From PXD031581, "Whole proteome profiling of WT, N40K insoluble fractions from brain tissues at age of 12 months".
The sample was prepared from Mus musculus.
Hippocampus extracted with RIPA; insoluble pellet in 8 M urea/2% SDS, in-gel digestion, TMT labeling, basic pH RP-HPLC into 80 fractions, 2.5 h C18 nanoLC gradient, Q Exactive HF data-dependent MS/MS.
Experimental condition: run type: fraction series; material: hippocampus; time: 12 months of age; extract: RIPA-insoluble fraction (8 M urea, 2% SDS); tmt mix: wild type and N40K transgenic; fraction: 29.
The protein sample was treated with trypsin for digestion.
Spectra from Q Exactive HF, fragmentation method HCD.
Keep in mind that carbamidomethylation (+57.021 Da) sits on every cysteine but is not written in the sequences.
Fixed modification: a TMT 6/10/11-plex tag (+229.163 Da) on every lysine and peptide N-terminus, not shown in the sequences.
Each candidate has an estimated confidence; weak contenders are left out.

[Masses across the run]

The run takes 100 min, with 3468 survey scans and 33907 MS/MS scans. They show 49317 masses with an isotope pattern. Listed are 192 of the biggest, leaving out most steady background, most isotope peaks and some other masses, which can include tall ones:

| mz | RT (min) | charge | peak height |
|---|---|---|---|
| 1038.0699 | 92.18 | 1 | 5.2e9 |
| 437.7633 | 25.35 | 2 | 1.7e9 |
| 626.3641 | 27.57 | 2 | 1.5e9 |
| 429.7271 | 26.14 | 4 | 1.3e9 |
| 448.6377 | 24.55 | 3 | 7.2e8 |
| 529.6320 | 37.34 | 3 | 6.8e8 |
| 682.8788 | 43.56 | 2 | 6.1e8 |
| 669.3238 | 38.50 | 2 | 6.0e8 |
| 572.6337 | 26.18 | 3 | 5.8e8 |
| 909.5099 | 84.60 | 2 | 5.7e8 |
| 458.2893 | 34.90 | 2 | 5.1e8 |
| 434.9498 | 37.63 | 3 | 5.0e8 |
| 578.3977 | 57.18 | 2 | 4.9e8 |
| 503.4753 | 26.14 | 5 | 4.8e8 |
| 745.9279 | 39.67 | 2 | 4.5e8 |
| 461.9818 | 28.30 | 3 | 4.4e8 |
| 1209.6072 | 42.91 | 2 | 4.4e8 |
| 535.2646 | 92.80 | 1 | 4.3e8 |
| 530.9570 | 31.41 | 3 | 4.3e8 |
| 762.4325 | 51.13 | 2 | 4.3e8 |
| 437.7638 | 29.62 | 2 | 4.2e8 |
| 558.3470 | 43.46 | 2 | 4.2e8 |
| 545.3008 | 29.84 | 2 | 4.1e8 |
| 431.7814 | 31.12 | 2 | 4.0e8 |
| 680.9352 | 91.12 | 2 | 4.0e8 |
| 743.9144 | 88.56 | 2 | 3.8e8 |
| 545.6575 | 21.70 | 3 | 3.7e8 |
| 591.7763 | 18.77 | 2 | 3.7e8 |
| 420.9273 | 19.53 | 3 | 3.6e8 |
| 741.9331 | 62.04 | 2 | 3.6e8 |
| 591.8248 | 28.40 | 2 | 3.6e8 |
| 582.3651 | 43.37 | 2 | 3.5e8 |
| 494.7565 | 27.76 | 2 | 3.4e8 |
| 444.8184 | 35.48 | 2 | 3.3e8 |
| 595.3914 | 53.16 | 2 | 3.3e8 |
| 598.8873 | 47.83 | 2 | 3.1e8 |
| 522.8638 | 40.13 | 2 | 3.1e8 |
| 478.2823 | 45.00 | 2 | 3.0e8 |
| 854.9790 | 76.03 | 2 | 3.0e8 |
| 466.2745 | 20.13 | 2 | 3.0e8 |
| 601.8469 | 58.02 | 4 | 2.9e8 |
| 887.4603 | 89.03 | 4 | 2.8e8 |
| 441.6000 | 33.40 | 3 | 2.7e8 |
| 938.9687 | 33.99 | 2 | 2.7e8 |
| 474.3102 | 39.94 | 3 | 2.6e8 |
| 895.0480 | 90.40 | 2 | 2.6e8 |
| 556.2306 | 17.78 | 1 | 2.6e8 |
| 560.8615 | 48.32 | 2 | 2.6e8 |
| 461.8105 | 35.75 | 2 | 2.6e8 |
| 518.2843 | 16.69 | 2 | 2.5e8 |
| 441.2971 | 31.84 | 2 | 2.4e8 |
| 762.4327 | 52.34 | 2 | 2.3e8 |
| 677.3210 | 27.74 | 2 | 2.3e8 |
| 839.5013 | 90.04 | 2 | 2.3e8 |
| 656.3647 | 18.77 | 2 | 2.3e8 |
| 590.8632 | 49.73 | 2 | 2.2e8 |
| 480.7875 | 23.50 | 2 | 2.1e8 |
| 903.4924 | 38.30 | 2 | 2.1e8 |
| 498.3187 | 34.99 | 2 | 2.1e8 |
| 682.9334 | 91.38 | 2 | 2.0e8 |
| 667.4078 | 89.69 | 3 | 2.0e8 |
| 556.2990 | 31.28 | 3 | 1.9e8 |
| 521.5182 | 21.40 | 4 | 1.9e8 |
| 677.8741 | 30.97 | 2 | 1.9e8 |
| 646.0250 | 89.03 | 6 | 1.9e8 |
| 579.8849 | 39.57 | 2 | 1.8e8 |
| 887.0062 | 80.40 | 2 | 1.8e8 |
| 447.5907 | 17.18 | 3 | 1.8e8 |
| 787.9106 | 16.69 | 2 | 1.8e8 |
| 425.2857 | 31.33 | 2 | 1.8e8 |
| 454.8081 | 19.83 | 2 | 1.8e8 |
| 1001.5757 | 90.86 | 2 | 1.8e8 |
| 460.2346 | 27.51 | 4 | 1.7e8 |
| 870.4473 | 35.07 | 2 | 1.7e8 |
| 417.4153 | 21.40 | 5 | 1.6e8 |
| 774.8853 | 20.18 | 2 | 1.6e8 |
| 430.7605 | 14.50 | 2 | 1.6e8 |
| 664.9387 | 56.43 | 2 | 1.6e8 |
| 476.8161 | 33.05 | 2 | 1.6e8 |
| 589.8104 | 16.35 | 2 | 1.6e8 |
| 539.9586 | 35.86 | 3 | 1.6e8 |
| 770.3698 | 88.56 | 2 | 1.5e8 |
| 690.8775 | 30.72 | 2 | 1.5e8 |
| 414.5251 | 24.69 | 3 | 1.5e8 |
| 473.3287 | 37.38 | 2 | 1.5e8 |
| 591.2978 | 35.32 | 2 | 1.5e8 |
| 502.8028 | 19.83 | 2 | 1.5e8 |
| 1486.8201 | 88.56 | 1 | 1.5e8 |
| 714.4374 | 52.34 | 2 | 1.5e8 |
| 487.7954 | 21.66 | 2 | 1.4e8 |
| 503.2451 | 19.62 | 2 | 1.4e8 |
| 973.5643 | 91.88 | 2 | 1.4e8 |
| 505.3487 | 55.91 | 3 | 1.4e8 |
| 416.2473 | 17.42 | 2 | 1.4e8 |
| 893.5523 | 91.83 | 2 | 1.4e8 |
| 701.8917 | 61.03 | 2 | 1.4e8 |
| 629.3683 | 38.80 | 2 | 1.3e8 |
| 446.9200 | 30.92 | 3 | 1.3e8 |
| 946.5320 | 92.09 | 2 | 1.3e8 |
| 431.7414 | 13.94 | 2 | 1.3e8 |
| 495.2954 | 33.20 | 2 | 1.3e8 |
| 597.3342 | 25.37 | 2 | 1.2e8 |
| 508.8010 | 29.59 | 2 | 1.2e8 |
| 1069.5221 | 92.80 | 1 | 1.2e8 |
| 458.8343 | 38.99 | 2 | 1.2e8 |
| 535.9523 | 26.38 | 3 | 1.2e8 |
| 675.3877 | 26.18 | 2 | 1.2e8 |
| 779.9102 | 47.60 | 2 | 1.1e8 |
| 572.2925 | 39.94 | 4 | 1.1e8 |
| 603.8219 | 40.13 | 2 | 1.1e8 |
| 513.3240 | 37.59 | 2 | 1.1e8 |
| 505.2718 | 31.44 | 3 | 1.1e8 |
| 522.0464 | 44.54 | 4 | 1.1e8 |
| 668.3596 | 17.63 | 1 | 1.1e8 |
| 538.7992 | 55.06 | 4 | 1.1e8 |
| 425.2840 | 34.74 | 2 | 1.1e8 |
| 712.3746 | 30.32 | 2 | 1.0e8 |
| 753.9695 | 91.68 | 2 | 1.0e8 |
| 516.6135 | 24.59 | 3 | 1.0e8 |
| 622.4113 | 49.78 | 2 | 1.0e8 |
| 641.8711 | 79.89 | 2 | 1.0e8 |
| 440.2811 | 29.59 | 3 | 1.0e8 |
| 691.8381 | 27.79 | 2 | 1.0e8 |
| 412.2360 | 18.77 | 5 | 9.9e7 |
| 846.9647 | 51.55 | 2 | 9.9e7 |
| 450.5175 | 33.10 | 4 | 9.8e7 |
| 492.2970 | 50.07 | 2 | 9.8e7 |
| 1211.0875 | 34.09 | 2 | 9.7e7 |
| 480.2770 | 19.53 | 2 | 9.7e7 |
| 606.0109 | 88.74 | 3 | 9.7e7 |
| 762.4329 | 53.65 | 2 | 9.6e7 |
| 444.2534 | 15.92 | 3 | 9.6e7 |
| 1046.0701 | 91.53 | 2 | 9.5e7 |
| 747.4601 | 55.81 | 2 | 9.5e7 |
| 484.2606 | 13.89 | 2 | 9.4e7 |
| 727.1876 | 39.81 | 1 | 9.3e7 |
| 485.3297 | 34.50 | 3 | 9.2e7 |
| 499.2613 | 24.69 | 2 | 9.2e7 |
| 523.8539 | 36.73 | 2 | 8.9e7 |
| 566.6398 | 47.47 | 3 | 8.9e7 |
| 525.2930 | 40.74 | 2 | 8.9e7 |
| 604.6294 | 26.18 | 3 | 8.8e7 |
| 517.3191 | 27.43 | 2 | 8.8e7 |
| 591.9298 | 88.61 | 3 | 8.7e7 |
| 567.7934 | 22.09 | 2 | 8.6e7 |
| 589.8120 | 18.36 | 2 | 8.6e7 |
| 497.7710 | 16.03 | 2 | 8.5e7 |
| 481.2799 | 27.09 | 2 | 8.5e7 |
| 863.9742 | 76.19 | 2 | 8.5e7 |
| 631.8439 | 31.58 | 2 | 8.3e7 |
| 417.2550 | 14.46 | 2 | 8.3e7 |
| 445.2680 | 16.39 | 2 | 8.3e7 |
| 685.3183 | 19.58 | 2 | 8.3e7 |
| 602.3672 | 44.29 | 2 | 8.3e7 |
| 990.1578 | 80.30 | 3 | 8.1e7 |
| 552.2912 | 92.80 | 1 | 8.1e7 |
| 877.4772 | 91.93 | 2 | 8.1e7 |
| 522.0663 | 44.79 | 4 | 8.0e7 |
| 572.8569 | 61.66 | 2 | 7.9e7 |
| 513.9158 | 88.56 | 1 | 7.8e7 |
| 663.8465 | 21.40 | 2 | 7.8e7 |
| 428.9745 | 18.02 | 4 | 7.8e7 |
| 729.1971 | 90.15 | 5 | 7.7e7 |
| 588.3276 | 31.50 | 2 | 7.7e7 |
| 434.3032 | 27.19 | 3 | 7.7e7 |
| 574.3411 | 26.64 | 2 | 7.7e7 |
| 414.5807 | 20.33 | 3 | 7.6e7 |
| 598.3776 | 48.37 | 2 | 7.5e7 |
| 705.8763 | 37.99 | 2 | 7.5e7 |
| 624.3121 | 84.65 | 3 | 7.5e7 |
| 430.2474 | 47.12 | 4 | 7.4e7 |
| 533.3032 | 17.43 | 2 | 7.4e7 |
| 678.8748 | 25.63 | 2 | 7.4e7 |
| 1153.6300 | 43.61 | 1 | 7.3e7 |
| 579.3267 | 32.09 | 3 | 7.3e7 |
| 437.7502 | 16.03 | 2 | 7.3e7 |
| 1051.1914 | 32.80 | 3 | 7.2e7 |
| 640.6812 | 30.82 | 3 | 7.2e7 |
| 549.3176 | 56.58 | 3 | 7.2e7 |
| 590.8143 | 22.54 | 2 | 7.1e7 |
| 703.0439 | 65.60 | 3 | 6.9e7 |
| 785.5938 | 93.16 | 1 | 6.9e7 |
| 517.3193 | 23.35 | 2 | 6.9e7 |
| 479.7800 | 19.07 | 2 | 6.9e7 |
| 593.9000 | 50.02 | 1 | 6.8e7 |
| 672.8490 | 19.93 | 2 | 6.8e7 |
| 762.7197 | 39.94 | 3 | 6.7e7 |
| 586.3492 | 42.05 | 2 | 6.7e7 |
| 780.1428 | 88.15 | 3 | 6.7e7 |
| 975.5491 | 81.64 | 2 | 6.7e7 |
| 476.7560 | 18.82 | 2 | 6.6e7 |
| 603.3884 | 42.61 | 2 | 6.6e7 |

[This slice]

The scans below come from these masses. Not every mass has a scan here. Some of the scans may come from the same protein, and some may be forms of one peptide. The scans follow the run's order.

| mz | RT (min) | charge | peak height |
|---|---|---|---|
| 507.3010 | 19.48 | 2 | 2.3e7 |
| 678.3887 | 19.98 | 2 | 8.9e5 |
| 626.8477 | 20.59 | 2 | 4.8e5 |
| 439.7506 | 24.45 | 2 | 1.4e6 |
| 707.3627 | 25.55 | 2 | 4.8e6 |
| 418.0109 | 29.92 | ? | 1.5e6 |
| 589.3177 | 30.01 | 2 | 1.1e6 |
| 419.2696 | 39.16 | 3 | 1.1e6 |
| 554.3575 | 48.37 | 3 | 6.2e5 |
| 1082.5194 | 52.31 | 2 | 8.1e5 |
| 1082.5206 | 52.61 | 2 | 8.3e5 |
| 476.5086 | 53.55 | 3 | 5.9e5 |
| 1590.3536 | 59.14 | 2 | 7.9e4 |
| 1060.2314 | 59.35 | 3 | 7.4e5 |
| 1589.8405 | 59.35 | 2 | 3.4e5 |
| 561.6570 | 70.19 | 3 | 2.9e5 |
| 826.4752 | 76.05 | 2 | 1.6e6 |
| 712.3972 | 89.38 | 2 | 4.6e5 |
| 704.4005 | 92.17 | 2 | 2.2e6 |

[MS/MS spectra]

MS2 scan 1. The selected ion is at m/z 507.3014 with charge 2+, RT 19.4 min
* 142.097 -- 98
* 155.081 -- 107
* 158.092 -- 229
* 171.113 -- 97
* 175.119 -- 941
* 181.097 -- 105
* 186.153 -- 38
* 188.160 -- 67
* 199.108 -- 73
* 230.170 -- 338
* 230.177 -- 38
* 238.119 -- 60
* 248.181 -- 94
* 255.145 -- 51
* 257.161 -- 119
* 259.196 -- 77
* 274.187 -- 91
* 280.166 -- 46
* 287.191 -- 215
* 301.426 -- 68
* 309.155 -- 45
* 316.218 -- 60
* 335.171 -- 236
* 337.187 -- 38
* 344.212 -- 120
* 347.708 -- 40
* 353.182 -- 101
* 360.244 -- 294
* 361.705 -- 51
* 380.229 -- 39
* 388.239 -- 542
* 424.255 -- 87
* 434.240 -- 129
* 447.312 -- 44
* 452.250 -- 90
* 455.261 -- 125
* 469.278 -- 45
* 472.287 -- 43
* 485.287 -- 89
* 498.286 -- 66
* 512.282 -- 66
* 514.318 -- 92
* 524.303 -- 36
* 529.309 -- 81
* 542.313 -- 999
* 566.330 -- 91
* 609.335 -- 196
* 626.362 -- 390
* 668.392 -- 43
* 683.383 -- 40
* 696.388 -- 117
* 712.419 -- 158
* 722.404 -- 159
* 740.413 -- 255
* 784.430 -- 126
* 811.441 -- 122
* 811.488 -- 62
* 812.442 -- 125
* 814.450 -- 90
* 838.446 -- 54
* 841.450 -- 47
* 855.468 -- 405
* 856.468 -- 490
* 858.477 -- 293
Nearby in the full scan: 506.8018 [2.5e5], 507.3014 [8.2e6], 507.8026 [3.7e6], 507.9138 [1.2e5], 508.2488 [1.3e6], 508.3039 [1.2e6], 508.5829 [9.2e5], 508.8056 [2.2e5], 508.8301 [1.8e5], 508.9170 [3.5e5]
Peak annotations: y1+ +R = 175.119, y2+ +V = 274.187, y4+ +PT = 472.287, y5+ +G = 529.309, y6+ +P = 626.362, b1+ +G = 287.191, b2+ +T = 388.239, b3+ +P = 485.287, b4+ +G = 542.313, b6+ +PT = 740.413, y1-NH3+ = 158.092, y2-NH3+ = 257.161, y4-NH3+ = 455.261, y5-NH3+ = 512.282, y6-NH3+ = 609.335, b4-H2O+ = 524.303, b6-H2O+ = 722.404, a1+ = 259.196, a2+ = 360.244, a4+ = 514.318, a6+ = 712.419, int(PG) = 155.081, int(TP-CO) = 171.113, int(TP-H2O) = 181.097, int(TP) = 199.108, int(TPGP) = 353.182, int(PGPTV) = 452.250, tag ion = 230.170
Proposed sequence: GTPGPTVR (0.99)
Source protein: Calpain-5 (Capn5, O08688)

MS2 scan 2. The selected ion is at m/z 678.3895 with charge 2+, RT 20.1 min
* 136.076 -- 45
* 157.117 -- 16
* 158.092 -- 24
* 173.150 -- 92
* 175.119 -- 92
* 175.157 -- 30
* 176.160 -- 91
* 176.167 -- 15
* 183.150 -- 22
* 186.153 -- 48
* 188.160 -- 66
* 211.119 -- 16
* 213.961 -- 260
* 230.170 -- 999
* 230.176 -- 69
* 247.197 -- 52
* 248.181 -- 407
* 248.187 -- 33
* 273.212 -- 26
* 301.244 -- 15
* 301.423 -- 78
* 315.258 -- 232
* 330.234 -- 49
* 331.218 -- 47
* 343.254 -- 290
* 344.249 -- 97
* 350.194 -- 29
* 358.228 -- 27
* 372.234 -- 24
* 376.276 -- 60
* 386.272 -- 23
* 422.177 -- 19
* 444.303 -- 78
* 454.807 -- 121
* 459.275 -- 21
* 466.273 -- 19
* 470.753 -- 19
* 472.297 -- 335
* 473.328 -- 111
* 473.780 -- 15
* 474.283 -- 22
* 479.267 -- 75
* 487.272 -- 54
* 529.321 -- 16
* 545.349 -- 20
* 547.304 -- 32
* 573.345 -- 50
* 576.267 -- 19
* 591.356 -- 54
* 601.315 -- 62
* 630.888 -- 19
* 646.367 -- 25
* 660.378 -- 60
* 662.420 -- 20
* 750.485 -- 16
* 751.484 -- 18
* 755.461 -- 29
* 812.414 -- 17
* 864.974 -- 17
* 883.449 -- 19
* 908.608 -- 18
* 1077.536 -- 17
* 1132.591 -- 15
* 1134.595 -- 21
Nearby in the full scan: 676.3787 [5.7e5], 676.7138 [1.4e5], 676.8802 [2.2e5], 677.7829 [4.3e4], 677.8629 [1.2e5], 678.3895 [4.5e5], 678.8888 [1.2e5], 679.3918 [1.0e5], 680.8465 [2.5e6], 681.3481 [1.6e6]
Peak annotations: y1+ +K = 376.276, y2+ +P = 473.328, y5+ +PNA = 755.461, b1+ +Q = 358.228, b2+ +E = 487.272, b3+ +N = 601.315, b5+ +PN = 812.414, b6+ +A = 883.449, a1+ = 330.234, a2+ = 459.275, tag ion = 230.170
Proposed sequence: QENPNAPK (0.90)
Source protein: tRNA-specific adenosine deaminase 2 (Adat2, Q6P6J0)

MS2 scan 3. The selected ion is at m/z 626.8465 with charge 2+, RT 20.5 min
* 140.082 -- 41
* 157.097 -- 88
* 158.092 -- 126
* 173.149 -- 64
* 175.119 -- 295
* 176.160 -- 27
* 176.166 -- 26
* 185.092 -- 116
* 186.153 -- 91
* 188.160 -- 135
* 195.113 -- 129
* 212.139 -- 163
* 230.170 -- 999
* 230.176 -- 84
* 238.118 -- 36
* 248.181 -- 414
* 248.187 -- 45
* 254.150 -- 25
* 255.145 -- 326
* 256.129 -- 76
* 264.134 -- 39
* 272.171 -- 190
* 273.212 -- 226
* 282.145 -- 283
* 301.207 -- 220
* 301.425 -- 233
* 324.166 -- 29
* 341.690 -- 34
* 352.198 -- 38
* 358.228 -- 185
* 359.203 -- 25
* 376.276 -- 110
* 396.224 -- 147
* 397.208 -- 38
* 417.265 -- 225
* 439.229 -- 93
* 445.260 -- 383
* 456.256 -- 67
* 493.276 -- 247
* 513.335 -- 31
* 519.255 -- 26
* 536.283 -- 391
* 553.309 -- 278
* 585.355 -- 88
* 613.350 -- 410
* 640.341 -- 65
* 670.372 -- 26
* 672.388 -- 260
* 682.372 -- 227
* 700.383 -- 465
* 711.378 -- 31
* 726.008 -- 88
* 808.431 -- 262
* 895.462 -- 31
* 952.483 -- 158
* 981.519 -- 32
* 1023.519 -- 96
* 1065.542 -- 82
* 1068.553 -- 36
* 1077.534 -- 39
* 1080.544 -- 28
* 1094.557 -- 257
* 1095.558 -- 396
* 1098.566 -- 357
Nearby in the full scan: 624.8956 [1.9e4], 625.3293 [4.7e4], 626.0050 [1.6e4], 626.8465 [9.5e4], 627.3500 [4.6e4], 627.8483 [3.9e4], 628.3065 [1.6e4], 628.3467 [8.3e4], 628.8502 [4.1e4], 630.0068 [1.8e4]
Peak annotations: y1+ +R = 175.119, y2+ +P = 272.171, y3+ +S = 359.203, y4+ +P = 456.256, y5+ +P = 553.309, y6+ +S = 640.341, y7+ +A = 711.378, y8+ +P = 808.431, y9+ +S = 895.462, y10+ +G = 952.483, b1+ +A = 301.207, b2+ +G = 358.228, b3+ +S = 445.260, b5+ +PA = 613.350, b6+ +S = 700.383, b9+ +PPS = 981.519, y1-NH3+ = 158.092, y2-NH3+ = 255.145, y4-NH3+ = 439.229, y5-NH3+ = 536.283, b6-H2O+ = 682.372, a1+ = 273.212, a3+ = 417.265, a5+ = 585.355, a6+ = 672.388, int(SP-CO) = 157.097, int(SP) = 185.092, int(PP) = 195.113, int(SPA-H2O) = 238.118, int(SPA) = 256.129, int(SPP-H2O) = 264.134, int(SPP) = 282.145, tag ion = 230.170
Proposed sequence: AGSPASPPSPR (0.99)
Source protein: U7 snRNA-associated Sm-like protein LSm11 (Lsm11, Q8BUV6)

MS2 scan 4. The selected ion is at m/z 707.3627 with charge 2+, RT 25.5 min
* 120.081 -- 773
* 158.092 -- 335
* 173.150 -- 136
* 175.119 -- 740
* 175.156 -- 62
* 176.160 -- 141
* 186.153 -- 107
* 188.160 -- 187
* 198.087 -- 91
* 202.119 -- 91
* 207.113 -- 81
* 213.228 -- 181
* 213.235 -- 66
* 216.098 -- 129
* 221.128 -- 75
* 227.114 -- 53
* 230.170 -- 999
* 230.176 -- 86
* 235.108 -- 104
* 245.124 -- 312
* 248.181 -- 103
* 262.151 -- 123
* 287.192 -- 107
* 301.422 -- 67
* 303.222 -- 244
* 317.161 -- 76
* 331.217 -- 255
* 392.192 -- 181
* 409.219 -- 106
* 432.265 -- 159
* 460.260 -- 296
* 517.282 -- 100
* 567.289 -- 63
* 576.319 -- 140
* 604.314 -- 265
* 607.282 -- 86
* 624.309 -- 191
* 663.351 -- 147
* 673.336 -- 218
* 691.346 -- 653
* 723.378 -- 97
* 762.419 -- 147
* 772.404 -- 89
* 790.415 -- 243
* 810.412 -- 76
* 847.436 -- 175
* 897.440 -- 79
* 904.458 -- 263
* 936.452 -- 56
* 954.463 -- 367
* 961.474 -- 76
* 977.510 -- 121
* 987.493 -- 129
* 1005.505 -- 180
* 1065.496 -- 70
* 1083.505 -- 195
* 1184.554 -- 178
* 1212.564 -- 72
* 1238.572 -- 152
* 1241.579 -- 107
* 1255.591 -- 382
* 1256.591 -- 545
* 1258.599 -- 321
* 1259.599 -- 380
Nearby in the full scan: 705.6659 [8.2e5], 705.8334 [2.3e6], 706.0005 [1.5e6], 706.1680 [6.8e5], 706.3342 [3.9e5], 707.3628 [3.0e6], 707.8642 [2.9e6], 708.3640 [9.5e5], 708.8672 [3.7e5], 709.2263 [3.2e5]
Peak annotations: y1+ +R = 175.119, y2+ +S = 262.151, y3+ +F = 409.219, y5+ +GT = 567.289, y6+ +G = 624.309, y7+ +V = 723.378, y8+ +S = 810.412, y9+ +S = 897.440, y10+ +G = 954.463, y11+ +E = 1083.505, b1+ +T = 331.217, b2+ +E = 460.260, b3+ +G = 517.282, b4+ +S = 604.314, b5+ +S = 691.346, b6+ +V = 790.415, b7+ +G = 847.436, b8+ +G = 904.458, b9+ +T = 1005.505, y1-NH3+ = 158.092, y2-NH3+ = 245.124, y3-NH3+ = 392.192, y6-NH3+ = 607.282, y10-H2O+ = 936.452, y11-H2O+ = 1065.496, b5-H2O+ = 673.336, b6-H2O+ = 772.404, b9-H2O+ = 987.493, a1+ = 303.222, a2+ = 432.265, a4+ = 576.319, a5+ = 663.351, a6+ = 762.419, a9+ = 977.510, int(GGT-H2O) = 198.087, int(FS-CO) = 207.113, int(GGT) = 216.098, int(FS) = 235.108, imm. F = 120.081, tag ion = 230.170
Proposed sequence: TEGSSVGGTFSR (0.99)
Source protein: U7 snRNA-associated Sm-like protein LSm11 (Lsm11, Q8BUV6)

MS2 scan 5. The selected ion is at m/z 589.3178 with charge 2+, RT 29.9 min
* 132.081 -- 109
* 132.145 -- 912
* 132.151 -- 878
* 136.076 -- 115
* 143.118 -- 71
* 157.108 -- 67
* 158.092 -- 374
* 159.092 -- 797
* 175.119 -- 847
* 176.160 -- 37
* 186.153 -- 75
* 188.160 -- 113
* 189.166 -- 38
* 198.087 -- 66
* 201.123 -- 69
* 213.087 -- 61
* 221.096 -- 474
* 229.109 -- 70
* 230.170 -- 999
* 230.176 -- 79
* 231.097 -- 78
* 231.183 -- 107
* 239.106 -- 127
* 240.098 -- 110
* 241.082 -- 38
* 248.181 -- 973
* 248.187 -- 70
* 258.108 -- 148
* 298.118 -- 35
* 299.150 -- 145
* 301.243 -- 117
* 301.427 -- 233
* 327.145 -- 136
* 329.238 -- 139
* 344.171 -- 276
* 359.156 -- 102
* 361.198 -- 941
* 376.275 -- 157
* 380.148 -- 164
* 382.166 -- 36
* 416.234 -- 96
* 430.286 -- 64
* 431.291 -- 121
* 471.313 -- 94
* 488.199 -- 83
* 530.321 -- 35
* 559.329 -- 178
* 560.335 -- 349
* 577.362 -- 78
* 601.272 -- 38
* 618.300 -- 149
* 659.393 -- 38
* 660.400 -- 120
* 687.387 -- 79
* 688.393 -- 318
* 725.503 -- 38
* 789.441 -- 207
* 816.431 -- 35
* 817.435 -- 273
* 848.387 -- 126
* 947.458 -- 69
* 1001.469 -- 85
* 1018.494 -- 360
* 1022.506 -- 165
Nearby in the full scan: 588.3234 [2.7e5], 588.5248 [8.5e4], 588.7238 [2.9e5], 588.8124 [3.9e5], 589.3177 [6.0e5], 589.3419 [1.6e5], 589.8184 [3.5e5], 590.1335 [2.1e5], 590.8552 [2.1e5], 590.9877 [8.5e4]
Peak annotations: y1+ +R = 175.119, y2+ +W = 361.198, y4+ +QE = 618.300, y6+ +TE = 848.387, b1+ +V = 329.238, b2+ +T = 430.286, b3+ +E = 559.329, b4+ +Q = 687.387, b5+ +E = 816.431, y1-H2O+ = 157.108, y1-NH3+ = 158.092, y2-NH3+ = 344.171, y4-NH3+ = 601.272, a1+ = 301.243, a4+ = 659.393, int(TEQ) = 359.156, int(TEQE) = 488.199, imm. W = 159.092, tag ion = 230.170, b3+ isotope = 560.335, a4+ isotope = 660.400, b4+ isotope = 688.393, b5+ isotope = 817.435
Proposed sequence: VTEQEWR as its M+1 isotope (0.80); or other (0.20)
Source protein: Clathrin light chain B (Cltb, Q6IRU5), if the peptide is right

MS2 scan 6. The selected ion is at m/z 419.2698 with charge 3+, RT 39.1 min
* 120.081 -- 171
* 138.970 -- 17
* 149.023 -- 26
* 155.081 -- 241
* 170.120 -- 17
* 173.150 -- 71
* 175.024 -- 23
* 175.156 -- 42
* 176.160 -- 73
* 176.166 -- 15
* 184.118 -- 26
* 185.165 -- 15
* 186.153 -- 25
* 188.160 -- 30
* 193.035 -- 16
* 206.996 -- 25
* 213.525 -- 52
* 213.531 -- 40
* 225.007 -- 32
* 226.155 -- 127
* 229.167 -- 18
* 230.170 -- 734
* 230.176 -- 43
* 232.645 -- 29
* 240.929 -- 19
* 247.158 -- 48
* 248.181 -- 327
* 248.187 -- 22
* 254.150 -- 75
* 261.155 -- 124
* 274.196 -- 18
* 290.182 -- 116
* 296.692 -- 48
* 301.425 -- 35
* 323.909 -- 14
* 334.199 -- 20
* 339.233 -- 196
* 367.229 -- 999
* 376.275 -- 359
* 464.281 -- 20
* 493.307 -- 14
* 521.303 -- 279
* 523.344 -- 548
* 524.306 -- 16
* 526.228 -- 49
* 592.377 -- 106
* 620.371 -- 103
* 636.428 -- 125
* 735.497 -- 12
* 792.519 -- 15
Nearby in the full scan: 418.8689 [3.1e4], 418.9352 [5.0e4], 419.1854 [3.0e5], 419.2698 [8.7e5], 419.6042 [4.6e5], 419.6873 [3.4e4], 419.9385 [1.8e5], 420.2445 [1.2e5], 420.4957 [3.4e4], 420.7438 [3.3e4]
Peak annotations: y1+ +K = 376.275, y2+ +F = 523.344, y3+ +I = 636.428, y4+ +V = 735.497, y5+ +G = 792.519, b1+ +H = 367.229, b1++ = 184.118, b2+ +P = 464.281, b2++ = 232.645, b3+ +G = 521.303, b3++ = 261.155, b4+ +V = 620.371, a1+ = 339.233, a3+ = 493.307, a4+ = 592.377, int(PG) = 155.081, int(PGV) = 254.150, imm. F = 120.081, tag ion = 230.170
Proposed sequence: HPGVIFK (0.99)
Source protein: Zinc finger FYVE domain-containing protein 1 (Zfyve1, Q810J8)

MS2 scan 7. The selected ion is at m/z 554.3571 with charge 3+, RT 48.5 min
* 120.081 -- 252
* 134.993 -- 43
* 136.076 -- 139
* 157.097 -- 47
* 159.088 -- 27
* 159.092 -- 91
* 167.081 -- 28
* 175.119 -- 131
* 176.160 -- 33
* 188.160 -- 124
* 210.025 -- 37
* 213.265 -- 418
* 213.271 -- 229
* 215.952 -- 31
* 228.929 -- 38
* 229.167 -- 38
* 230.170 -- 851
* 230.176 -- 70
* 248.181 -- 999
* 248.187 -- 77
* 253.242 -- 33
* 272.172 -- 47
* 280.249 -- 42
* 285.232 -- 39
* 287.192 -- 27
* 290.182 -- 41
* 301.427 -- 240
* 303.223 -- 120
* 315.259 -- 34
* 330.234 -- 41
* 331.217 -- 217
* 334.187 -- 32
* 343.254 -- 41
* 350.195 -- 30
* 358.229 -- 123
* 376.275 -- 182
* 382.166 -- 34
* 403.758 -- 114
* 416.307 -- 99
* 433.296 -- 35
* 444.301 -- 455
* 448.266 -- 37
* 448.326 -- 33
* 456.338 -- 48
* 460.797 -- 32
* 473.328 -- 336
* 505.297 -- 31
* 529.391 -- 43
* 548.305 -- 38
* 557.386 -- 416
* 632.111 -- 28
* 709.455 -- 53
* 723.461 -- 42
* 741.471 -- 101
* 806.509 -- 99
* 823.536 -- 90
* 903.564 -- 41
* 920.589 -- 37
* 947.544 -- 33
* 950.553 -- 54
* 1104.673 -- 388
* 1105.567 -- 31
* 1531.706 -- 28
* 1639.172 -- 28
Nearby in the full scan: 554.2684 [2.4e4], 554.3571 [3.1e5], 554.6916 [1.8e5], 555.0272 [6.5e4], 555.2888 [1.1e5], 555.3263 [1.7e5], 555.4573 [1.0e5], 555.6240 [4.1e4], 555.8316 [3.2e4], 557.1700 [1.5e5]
Peak annotations: y1+ +K = 376.275, y2+ +P = 473.328, y5+ +PPR = 823.536, y6+ +P = 920.589, y6++ = 460.797, y8+ +PS = 1104.673, b1+ +T = 331.217, b2+ +L = 444.301, b3+ +I = 557.386, b5+ +PS = 741.471, y4-NH3+ = 709.455, y5-NH3+ = 806.509, y5-NH3++ = 403.758, y6-NH3+ = 903.564, b5-H2O+ = 723.461, a1+ = 303.223, a2+ = 416.307, a3+ = 529.391, int(PPPR) = 448.266, tag ion = 230.170
Proposed sequence: TLIPSPPPRPK (0.99)
Source protein: ADP-ribosylation factor-binding protein GGA3 (Gga3, Q8BMI3)

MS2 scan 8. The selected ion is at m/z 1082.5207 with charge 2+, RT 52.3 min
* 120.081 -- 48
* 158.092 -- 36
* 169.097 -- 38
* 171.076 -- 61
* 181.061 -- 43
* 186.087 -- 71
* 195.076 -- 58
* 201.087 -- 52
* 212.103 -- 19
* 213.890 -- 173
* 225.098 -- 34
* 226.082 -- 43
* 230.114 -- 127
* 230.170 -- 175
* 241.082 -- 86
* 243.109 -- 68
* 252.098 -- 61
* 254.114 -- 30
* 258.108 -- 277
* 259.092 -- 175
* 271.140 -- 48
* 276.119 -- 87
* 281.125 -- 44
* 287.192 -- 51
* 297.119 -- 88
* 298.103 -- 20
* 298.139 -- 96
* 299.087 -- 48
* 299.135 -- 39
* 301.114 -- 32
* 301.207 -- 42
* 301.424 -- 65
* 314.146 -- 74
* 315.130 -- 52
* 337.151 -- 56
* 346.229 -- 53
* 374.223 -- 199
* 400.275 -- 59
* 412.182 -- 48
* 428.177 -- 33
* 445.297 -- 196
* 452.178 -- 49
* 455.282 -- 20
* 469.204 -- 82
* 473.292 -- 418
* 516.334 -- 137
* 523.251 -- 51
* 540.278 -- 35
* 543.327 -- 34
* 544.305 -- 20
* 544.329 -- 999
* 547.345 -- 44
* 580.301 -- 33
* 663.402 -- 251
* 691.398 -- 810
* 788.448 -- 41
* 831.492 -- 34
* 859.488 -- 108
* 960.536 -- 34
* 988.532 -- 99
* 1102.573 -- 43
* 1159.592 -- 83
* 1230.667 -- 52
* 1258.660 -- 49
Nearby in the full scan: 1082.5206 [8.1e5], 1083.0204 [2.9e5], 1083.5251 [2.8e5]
Peak annotations: y2+ +QE = 276.119, b1+ +G = 287.192, b2+ +S = 374.223, b3+ +V = 473.292, b4+ +A = 544.329, b5+ +F = 691.398, b6+ +P = 788.448, b7+ +A = 859.488, b8+ +E = 988.532, b9+ +N = 1102.573, b10+ +G = 1159.592, b11+ +V = 1258.660, y2-H2O+ = 258.108, y2-NH3+ = 259.092, b3-H2O+ = 455.282, a2+ = 346.229, a3+ = 445.297, a4+ = 516.334, a5+ = 663.402, a7+ = 831.492, a8+ = 960.536, a11+ = 1230.667, int(NA-CO) = 158.092, int(PA) = 169.097, int(NA) = 186.087, int(AE) = 201.087, int(TQ-H2O) = 212.103, int(TQ) = 230.114, int(QN) = 243.109, int(NGV) = 271.140, int(AEN-H2O) = 297.119, int(PAE) = 298.139, int(ENG) = 301.114, int(QNA) = 314.146, int(AEN) = 315.130, int(PAEN) = 412.182, int(PAENG) = 469.204, imm. F = 120.081, tag ion = 230.170
Proposed sequence: GSVAFPAENGVQNAESTQE (0.99)
Source protein: Pro-MCH (Pmch, P56942)

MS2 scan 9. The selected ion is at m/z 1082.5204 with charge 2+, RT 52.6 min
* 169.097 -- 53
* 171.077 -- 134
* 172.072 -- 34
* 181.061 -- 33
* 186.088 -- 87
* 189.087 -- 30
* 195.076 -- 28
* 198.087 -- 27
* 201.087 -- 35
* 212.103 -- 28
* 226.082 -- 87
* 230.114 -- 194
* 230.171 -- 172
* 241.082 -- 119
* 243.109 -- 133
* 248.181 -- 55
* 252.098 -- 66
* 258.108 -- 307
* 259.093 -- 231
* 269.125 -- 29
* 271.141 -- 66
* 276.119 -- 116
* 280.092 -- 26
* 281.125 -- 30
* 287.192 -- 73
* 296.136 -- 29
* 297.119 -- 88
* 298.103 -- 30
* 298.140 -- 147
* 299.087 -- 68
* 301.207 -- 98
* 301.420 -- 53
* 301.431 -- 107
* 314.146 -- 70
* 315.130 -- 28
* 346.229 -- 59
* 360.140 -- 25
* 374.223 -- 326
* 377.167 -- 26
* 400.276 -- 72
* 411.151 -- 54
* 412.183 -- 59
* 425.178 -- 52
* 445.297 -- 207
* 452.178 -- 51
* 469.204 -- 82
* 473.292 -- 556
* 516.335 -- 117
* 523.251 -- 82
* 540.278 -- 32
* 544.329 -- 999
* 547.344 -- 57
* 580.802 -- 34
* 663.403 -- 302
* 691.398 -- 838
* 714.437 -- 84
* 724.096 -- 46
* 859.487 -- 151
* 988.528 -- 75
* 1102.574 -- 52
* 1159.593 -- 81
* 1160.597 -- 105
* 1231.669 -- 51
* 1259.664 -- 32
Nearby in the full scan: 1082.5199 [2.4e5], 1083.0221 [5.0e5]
Same precursor as scan 8 and at about the same time. Recurring here: scan 8's b3+, b4+, b5+, b7+, b8+, b9+, b10+ and y2+.
Peak annotations: y2+ +QE = 276.119, y3+ +T = 377.167, b1+ +G = 287.192, b2+ +S = 374.223, b3+ +V = 473.292, b4+ +A = 544.329, b5+ +F = 691.398, b7+ +PA = 859.487, b8+ +E = 988.528, b9+ +N = 1102.574, b10+ +G = 1159.593, y2-H2O+ = 258.108, y2-NH3+ = 259.093, y3-NH3+ = 360.140, a2+ = 346.229, a3+ = 445.297, a4+ = 516.335, a5+ = 663.403, int(PA) = 169.097, int(ST-H2O) = 171.077, int(NG) = 172.072, int(NA) = 186.088, int(ST) = 189.087, int(AE) = 201.087, int(TQ-H2O) = 212.103, int(TQ) = 230.114, int(QN) = 243.109, int(NGV) = 271.141, int(AEN-H2O) = 297.119, int(PAE) = 298.140, int(QNA) = 314.146, int(AEN) = 315.130, int(PAEN) = 412.183, int(PAENG) = 469.204, tag ion = 230.171, b10+ isotope = 1160.597
Proposed sequence: GSVAFPAENGVQNAESTQE (0.99)
Source protein: Pro-MCH (Pmch, P56942)

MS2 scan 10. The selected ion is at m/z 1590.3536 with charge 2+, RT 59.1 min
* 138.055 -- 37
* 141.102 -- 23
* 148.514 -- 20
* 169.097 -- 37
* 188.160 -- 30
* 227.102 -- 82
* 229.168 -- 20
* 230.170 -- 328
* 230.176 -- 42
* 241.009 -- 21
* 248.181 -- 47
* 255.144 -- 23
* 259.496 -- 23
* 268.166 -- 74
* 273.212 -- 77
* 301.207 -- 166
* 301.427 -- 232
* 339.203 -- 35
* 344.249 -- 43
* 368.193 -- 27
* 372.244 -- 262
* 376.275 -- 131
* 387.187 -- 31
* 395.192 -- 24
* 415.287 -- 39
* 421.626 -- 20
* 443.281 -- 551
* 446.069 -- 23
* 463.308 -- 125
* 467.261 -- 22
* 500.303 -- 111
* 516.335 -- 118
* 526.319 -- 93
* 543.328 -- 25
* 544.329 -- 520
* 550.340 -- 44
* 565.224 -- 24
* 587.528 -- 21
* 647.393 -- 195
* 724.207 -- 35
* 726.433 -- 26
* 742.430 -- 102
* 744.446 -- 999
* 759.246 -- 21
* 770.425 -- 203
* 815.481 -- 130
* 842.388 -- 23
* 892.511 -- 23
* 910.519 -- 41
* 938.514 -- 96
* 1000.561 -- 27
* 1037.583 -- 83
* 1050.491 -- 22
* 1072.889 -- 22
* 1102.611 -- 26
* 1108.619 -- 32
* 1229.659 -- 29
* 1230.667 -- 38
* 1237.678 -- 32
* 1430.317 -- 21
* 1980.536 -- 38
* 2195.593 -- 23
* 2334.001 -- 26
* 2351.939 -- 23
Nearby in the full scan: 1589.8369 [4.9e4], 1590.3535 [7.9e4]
Peak annotations: y1+ +K = 376.275, y2+ +S = 463.308, y3+ +S = 550.340, y4+ +P = 647.393, y5+ +P = 744.446, y6+ +A = 815.481, y8+ +GQ = 1000.561, y11+ +GAT = 1229.659, b1+ +A = 301.207, b2+ +A = 372.244, b3+ +A = 443.281, b4+ +T = 544.329, b6+ +PE = 770.425, b8+ +PA = 938.514, b9+ +V = 1037.583, b10+ +A = 1108.619, y5-H2O+ = 726.433, b4-H2O+ = 526.319, a1+ = 273.212, a2+ = 344.249, a3+ = 415.287, a4+ = 516.335, a6+ = 742.430, a8+ = 910.519, int(PA-CO) = 141.102, int(PA) = 169.097, int(PE) = 227.102, int(PAV) = 268.166, int(PAVA) = 339.203, int(PEPA) = 395.192, int(PAVAQ) = 467.261, tag ion = 230.170, y11+ isotope = 1230.667
Proposed sequence: AAATPEPAVAQPDSTALEGATGQAPPSSK as its M+1 isotope (0.80); or AAATPEPAVAQ(+0.98)PDSTALEGATGQAPPSSK (0.10)
Source protein: CaM kinase-like vesicle-associated protein (Camkv, Q3UHL1)

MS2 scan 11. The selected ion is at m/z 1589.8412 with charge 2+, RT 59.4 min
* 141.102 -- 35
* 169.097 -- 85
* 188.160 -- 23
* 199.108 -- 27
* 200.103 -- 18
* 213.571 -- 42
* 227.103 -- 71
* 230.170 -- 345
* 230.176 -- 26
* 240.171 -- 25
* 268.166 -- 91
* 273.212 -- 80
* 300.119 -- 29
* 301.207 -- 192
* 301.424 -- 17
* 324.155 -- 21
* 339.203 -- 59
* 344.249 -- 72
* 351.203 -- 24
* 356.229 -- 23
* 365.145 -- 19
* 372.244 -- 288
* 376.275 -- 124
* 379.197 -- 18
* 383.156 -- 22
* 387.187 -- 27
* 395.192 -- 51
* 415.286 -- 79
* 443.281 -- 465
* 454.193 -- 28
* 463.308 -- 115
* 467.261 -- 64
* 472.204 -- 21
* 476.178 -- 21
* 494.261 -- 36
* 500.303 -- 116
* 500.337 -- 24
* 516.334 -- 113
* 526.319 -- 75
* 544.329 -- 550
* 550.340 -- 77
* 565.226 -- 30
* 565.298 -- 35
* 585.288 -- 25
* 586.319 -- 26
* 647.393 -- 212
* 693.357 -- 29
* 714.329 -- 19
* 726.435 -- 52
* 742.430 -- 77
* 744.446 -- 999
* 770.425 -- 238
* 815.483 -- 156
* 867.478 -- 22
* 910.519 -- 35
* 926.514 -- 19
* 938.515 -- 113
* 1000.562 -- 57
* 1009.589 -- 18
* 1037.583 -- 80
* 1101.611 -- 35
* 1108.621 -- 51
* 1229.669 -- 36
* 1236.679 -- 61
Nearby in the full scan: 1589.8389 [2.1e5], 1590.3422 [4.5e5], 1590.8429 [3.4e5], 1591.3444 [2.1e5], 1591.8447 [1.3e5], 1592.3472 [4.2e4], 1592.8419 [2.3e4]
Peak annotations: y1+ +K = 376.275, y2+ +S = 463.308, y3+ +S = 550.340, y4+ +P = 647.393, y5+ +P = 744.446, y6+ +A = 815.483, y8+ +GQ = 1000.562, y9+ +T = 1101.611, y11+ +GA = 1229.669, b1+ +A = 301.207, b2+ +A = 372.244, b3+ +A = 443.281, b4+ +T = 544.329, b6+ +PE = 770.425, b7+ +P = 867.478, b8+ +A = 938.515, b9+ +V = 1037.583, b10+ +A = 1108.621, b11+ +Q = 1236.679, y5-H2O+ = 726.435, y7-NH3+ = 926.514, b4-H2O+ = 526.319, a1+ = 273.212, a2+ = 344.249, a3+ = 415.286, a4+ = 516.334, a6+ = 742.430, a8+ = 910.519, a9+ = 1009.589, int(PA-CO) = 141.102, int(PA) = 169.097, int(TP) = 199.108, int(AQ) = 200.103, int(PE) = 227.103, int(PAV) = 268.166, int(PDS) = 300.119, int(PEP) = 324.155, int(PAVA) = 339.203, int(PEPA) = 395.192, int(PAVAQ) = 467.261, int(PDSTA) = 472.204, int(PEPAV) = 494.261, int(PEPAVA) = 565.298, int(PDSTAL) = 585.288, tag ion = 230.170
Proposed sequence: AAATPEPAVAQPDSTALEGATGQAPPSSK (0.99)
Source protein: CaM kinase-like vesicle-associated protein (Camkv, Q3UHL1)

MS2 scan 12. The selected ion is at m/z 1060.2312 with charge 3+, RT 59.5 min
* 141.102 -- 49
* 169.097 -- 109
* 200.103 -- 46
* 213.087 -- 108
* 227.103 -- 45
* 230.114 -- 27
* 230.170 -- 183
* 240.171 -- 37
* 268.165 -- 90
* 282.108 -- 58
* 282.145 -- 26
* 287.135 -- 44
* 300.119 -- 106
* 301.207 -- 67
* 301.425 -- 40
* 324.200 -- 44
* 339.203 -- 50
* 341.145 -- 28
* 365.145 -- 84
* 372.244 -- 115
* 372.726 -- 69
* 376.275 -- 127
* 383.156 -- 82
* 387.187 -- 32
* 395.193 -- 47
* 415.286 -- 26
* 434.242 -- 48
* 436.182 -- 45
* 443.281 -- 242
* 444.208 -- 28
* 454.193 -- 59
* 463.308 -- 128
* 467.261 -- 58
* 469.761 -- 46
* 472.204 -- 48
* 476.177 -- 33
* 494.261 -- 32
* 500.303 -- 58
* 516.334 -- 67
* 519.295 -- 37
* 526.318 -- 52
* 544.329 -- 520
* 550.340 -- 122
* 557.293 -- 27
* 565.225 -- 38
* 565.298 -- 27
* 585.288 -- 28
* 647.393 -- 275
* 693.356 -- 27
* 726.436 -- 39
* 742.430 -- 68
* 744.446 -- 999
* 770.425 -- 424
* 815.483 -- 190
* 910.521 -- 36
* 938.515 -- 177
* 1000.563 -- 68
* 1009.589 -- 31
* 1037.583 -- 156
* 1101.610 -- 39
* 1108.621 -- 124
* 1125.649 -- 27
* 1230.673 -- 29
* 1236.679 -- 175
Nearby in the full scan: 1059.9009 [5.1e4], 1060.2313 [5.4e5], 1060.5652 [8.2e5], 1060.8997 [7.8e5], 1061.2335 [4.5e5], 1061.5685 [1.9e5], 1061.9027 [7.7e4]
Same neutral mass as scan 11, at another charge and at about the same time. The peaks in common include that scan's y1+, y2+, y3+, y4+, y5+, y6+, y8+ and y9+.
Peak annotations: y1+ +K = 376.275, y2+ +S = 463.308, y3+ +S = 550.340, y4+ +P = 647.393, y4++ = 324.200, y5+ +P = 744.446, y5++ = 372.726, y6+ +A = 815.483, y8+ +GQ = 1000.563, y9+ +T = 1101.610, b1+ +A = 301.207, b2+ +A = 372.244, b3+ +A = 443.281, b4+ +T = 544.329, b6+ +PE = 770.425, b8+ +PA = 938.515, b9+ +V = 1037.583, b10+ +A = 1108.621, b11+ +Q = 1236.679, y5-H2O+ = 726.436, b4-H2O+ = 526.318, a3+ = 415.286, a4+ = 516.334, a6+ = 742.430, a8+ = 910.521, a9+ = 1009.589, int(PA-CO) = 141.102, int(PA) = 169.097, int(AQ) = 200.103, int(PD) = 213.087, int(PE) = 227.103, int(GAT) = 230.114, int(PAV) = 268.165, int(PDS-H2O) = 282.108, int(PPS) = 282.145, int(TGQ) = 287.135, int(PDS) = 300.119, int(PAVA) = 339.203, int(QPD) = 341.145, int(PEPA) = 395.193, int(PAVAQ) = 467.261, int(PDSTA) = 472.204, int(PEPAV) = 494.261, int(PEPAVA) = 565.298, int(PDSTAL) = 585.288, tag ion = 230.170
Proposed sequence: AAATPEPAVAQPDSTALEGATGQAPPSSK (0.99)
Source protein: CaM kinase-like vesicle-associated protein (Camkv, Q3UHL1)

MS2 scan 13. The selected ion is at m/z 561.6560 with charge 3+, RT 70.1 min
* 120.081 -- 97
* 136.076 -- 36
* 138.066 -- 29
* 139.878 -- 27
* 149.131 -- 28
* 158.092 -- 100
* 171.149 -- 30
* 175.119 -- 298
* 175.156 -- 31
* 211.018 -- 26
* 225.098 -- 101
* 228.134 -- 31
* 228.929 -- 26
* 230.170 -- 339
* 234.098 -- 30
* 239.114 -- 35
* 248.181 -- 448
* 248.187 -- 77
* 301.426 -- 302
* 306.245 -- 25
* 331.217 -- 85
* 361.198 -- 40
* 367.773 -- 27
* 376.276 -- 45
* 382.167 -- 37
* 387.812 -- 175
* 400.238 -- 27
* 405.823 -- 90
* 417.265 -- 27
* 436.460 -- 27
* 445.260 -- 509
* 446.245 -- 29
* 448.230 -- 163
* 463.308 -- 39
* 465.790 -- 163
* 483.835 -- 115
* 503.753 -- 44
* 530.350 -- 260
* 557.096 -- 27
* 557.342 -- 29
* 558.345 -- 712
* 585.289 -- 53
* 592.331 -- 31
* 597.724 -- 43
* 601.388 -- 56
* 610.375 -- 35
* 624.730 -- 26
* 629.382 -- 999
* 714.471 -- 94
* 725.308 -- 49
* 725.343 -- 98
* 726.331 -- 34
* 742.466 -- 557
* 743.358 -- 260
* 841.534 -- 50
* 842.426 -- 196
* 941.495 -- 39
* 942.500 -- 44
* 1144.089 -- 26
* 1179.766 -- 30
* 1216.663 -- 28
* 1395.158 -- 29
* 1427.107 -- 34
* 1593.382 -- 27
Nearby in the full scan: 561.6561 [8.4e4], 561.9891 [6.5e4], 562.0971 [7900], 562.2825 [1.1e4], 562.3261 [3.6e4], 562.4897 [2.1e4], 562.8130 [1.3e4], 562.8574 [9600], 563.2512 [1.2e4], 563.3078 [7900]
Peak annotations: y1+ +R = 175.119, y2+ +W = 361.198, y3+ +S = 448.230, y4+ +H = 585.289, y6+ +GT = 743.358, y7+ +V = 842.426, y8+ +V = 941.495, b1+ +T = 331.217, b2+ +N = 445.260, b3+ +L = 558.345, b4+ +A = 629.382, b5+ +L = 742.466, b6+ +V = 841.534, y1-NH3+ = 158.092, y6-H2O+ = 725.343, y6-NH3+ = 726.331, a2+ = 417.265, a3+ = 530.350, a4+ = 601.388, a5+ = 714.471, int(HS) = 225.098, int(NL) = 228.134, int(TH) = 239.114, tag ion = 230.170, y8+ isotope = 942.500
Proposed sequence: TNLALVVGTHSWR (0.99)
Source protein: Sodium/calcium exchanger 3 (Slc8a3, S4R2P9)

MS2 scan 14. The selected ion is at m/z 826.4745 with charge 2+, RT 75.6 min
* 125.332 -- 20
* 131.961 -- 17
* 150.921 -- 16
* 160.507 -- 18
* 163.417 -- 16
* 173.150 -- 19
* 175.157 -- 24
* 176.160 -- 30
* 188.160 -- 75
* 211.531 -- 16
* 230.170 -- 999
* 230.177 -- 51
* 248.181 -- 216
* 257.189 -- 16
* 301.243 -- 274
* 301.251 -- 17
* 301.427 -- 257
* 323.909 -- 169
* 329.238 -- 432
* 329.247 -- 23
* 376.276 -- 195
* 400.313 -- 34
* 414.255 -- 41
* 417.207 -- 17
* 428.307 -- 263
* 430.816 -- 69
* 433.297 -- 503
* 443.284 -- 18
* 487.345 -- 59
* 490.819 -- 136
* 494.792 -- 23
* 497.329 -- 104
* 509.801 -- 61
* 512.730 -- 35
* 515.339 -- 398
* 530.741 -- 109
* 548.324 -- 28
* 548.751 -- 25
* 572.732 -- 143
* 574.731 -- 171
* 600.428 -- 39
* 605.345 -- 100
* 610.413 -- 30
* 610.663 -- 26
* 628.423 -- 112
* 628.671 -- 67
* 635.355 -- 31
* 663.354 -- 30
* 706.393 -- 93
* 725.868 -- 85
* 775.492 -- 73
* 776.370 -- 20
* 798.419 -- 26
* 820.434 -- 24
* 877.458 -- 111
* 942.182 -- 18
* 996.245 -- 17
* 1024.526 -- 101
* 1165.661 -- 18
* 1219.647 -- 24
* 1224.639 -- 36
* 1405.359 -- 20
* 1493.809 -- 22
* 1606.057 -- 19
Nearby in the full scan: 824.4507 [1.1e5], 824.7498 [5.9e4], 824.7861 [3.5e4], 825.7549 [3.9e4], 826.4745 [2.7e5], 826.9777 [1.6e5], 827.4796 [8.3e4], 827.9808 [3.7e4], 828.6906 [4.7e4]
Peak annotations: y1+ +K = 376.276, y2+ +G = 433.297, y3+ +D = 548.324, y4+ +G = 605.345, y5+ +T = 706.393, y6+ +N = 820.434, y7+ +G = 877.458, y8+ +F = 1024.526, y10+ +SI = 1224.639, b1+ +V = 329.238, b2+ +V = 428.307, b3+ +S = 515.339, b4+ +I = 628.423, b5+ +F = 775.492, b10+ = 1219.647, b3-H2O+ = 497.329, b4-H2O+ = 610.413, a1+ = 301.243, a2+ = 400.313, a3+ = 487.345, a4+ = 600.428, tag ion = 230.170
Proposed sequence: VVSIFGNTGDGK (0.99)
Source protein: Zinc finger FYVE domain-containing protein 1 (Zfyve1, Q810J8)

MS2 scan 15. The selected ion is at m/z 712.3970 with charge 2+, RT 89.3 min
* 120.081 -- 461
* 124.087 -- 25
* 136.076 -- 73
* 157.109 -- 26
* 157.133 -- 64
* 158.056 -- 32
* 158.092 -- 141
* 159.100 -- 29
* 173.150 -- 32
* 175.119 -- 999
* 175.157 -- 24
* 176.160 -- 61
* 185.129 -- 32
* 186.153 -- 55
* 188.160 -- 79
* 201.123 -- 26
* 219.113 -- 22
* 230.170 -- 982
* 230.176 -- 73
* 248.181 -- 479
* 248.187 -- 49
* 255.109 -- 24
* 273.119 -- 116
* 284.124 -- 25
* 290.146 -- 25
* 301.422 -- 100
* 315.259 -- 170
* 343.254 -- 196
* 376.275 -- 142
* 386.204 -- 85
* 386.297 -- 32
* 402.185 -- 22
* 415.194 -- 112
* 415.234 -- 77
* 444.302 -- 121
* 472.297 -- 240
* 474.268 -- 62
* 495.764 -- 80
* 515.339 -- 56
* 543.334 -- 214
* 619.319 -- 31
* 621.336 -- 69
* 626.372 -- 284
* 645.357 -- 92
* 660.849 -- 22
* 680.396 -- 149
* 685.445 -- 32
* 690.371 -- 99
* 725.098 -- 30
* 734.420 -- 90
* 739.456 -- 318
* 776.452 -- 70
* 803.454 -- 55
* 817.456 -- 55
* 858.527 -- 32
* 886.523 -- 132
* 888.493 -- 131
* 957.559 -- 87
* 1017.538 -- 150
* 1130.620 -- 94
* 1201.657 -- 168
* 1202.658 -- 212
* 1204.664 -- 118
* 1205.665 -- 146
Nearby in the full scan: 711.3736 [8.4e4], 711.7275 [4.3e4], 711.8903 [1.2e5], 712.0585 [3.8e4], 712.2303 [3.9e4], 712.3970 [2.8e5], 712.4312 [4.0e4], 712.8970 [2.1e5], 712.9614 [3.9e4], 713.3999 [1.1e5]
Peak annotations: y1+ +R = 175.119, y2+ +D = 290.146, y4+ +AL = 474.268, y5+ +F = 621.336, y6+ +L = 734.420, b1+ +L = 343.254, b2+ +E = 472.297, b3+ +A = 543.334, b4+ +M(+15.99) = 690.371, b5+ +L = 803.454, y1-H2O+ = 157.109, y1-NH3+ = 158.092, y2-NH3+ = 273.119, y3-NH3+ = 386.204, y7-CH4SO+ = 817.456, y8-CH4SO+ = 888.493, y9-CH4SO+ = 1017.538, b4-CH4SO+ = 626.372, b5-CH4SO+ = 739.456, b6-CH4SO+ = 886.523, b7-CH4SO+ = 957.559, a1+ = 315.259, a2+ = 444.302, a3+ = 515.339, precursor-CH4SO++ = 680.396, imm. F = 120.081, tag ion = 230.170
Proposed sequence: LEAM(+15.99)LFALDR (0.99)
Source protein: Metabotropic glutamate receptor 4 (Grm4, Q68EF4) (or a close relative)

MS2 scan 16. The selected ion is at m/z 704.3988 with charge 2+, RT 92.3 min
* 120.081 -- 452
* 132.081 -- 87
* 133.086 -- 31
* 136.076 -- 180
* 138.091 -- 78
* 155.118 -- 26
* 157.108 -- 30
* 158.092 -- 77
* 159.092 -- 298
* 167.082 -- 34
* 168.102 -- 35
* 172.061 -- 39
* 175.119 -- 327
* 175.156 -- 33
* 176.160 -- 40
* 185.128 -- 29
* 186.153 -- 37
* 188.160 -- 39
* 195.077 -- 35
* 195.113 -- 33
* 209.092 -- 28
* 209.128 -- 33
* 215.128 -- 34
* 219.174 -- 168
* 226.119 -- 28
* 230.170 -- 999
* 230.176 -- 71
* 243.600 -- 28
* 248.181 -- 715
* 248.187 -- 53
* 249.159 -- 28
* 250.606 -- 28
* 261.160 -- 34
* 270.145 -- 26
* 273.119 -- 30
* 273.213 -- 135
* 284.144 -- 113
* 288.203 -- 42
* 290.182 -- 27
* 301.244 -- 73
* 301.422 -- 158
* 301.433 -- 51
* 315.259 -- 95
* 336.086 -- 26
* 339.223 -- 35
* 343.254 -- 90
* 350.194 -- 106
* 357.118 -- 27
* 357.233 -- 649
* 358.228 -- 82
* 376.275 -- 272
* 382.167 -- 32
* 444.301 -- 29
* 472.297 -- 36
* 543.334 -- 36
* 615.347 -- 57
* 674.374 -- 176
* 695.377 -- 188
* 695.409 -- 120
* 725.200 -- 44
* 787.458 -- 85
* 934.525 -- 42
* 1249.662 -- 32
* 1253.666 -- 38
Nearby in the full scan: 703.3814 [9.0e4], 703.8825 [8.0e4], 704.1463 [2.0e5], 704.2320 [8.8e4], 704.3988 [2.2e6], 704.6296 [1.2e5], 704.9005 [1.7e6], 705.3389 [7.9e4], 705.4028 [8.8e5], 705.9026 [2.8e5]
Against scan 15, the neutral mass is about 16.00 Da lighter. Recurring here: that scan's b1+, b2+, b3+ and y1+. Shifted by that mass: that scan's b4+ to 674.374, b5+ to 787.458.
Peak annotations: y1+ +R = 175.119, b1+ +L = 343.254, b2+ +E = 472.297, b3+ +A = 543.334, b4+ +M = 674.374, b5+ +L = 787.458, b6+ +F = 934.525, y1-H2O+ = 157.108, y1-NH3+ = 158.092, y2-NH3+ = 273.119, a1+ = 315.259, a2+ = 444.301, imm. F = 120.081, tag ion = 230.170
Proposed sequence: LEAMLFALDR (0.99)
Source protein: Metabotropic glutamate receptor 4 (Grm4, Q68EF4) (or a close relative)

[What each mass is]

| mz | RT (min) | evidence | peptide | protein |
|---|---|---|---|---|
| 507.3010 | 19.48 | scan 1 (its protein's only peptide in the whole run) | GTPGPTVR | Capn5 (rests on one peptide) |
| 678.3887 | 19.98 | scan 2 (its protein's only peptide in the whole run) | QENPNAPK | Adat2 (rests on one peptide) |
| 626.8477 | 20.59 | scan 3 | AGSPASPPSPR | Lsm11 |
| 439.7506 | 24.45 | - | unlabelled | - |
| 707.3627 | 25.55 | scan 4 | TEGSSVGGTFSR | Lsm11 |
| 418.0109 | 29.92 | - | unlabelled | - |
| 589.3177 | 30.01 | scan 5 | VTEQEWR as its M+1 isotope (uncertain) | Cltb, if the peptide is right |
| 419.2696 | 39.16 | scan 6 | HPGVIFK | Zfyve1 |
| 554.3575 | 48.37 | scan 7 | TLIPSPPPRPK | Gga3 |
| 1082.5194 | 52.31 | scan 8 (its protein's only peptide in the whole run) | GSVAFPAENGVQNAESTQE | Pmch (rests on one peptide) |
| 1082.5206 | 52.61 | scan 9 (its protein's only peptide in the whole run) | GSVAFPAENGVQNAESTQE | Pmch (rests on one peptide) |
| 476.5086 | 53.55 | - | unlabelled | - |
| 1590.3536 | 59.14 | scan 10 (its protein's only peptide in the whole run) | AAATPEPAVAQPDSTALEGATGQAPPSSK as its M+1 isotope (uncertain) | Camkv (rests on one peptide) |
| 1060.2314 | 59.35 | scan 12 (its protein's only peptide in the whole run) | AAATPEPAVAQPDSTALEGATGQAPPSSK | Camkv (rests on one peptide) |
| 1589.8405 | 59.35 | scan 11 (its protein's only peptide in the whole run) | AAATPEPAVAQPDSTALEGATGQAPPSSK | Camkv (rests on one peptide) |
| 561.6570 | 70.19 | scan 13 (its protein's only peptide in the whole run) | TNLALVVGTHSWR | Slc8a3 (rests on one peptide) |
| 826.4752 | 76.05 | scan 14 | VVSIFGNTGDGK | Zfyve1 |
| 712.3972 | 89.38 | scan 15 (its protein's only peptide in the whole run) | LEAM(+15.99)LFALDR | Grm4 (or a close relative) (rests on one peptide) |
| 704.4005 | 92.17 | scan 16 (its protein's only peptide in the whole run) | LEAMLFALDR | Grm4 (or a close relative) (rests on one peptide) |

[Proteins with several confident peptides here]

- Scans 3 and 4: 2 peptides of U7 snRNA-associated Sm-like protein LSm11 (Lsm11, Q8BUV6). These scans cover residues 13-23 and 305-316 of its 361 residues.
- Scans 6 and 14: 2 peptides of Zinc finger FYVE domain-containing protein 1 (Zfyve1, Q810J8). These scans cover residues 182-193 and 392-398 of its 777 residues.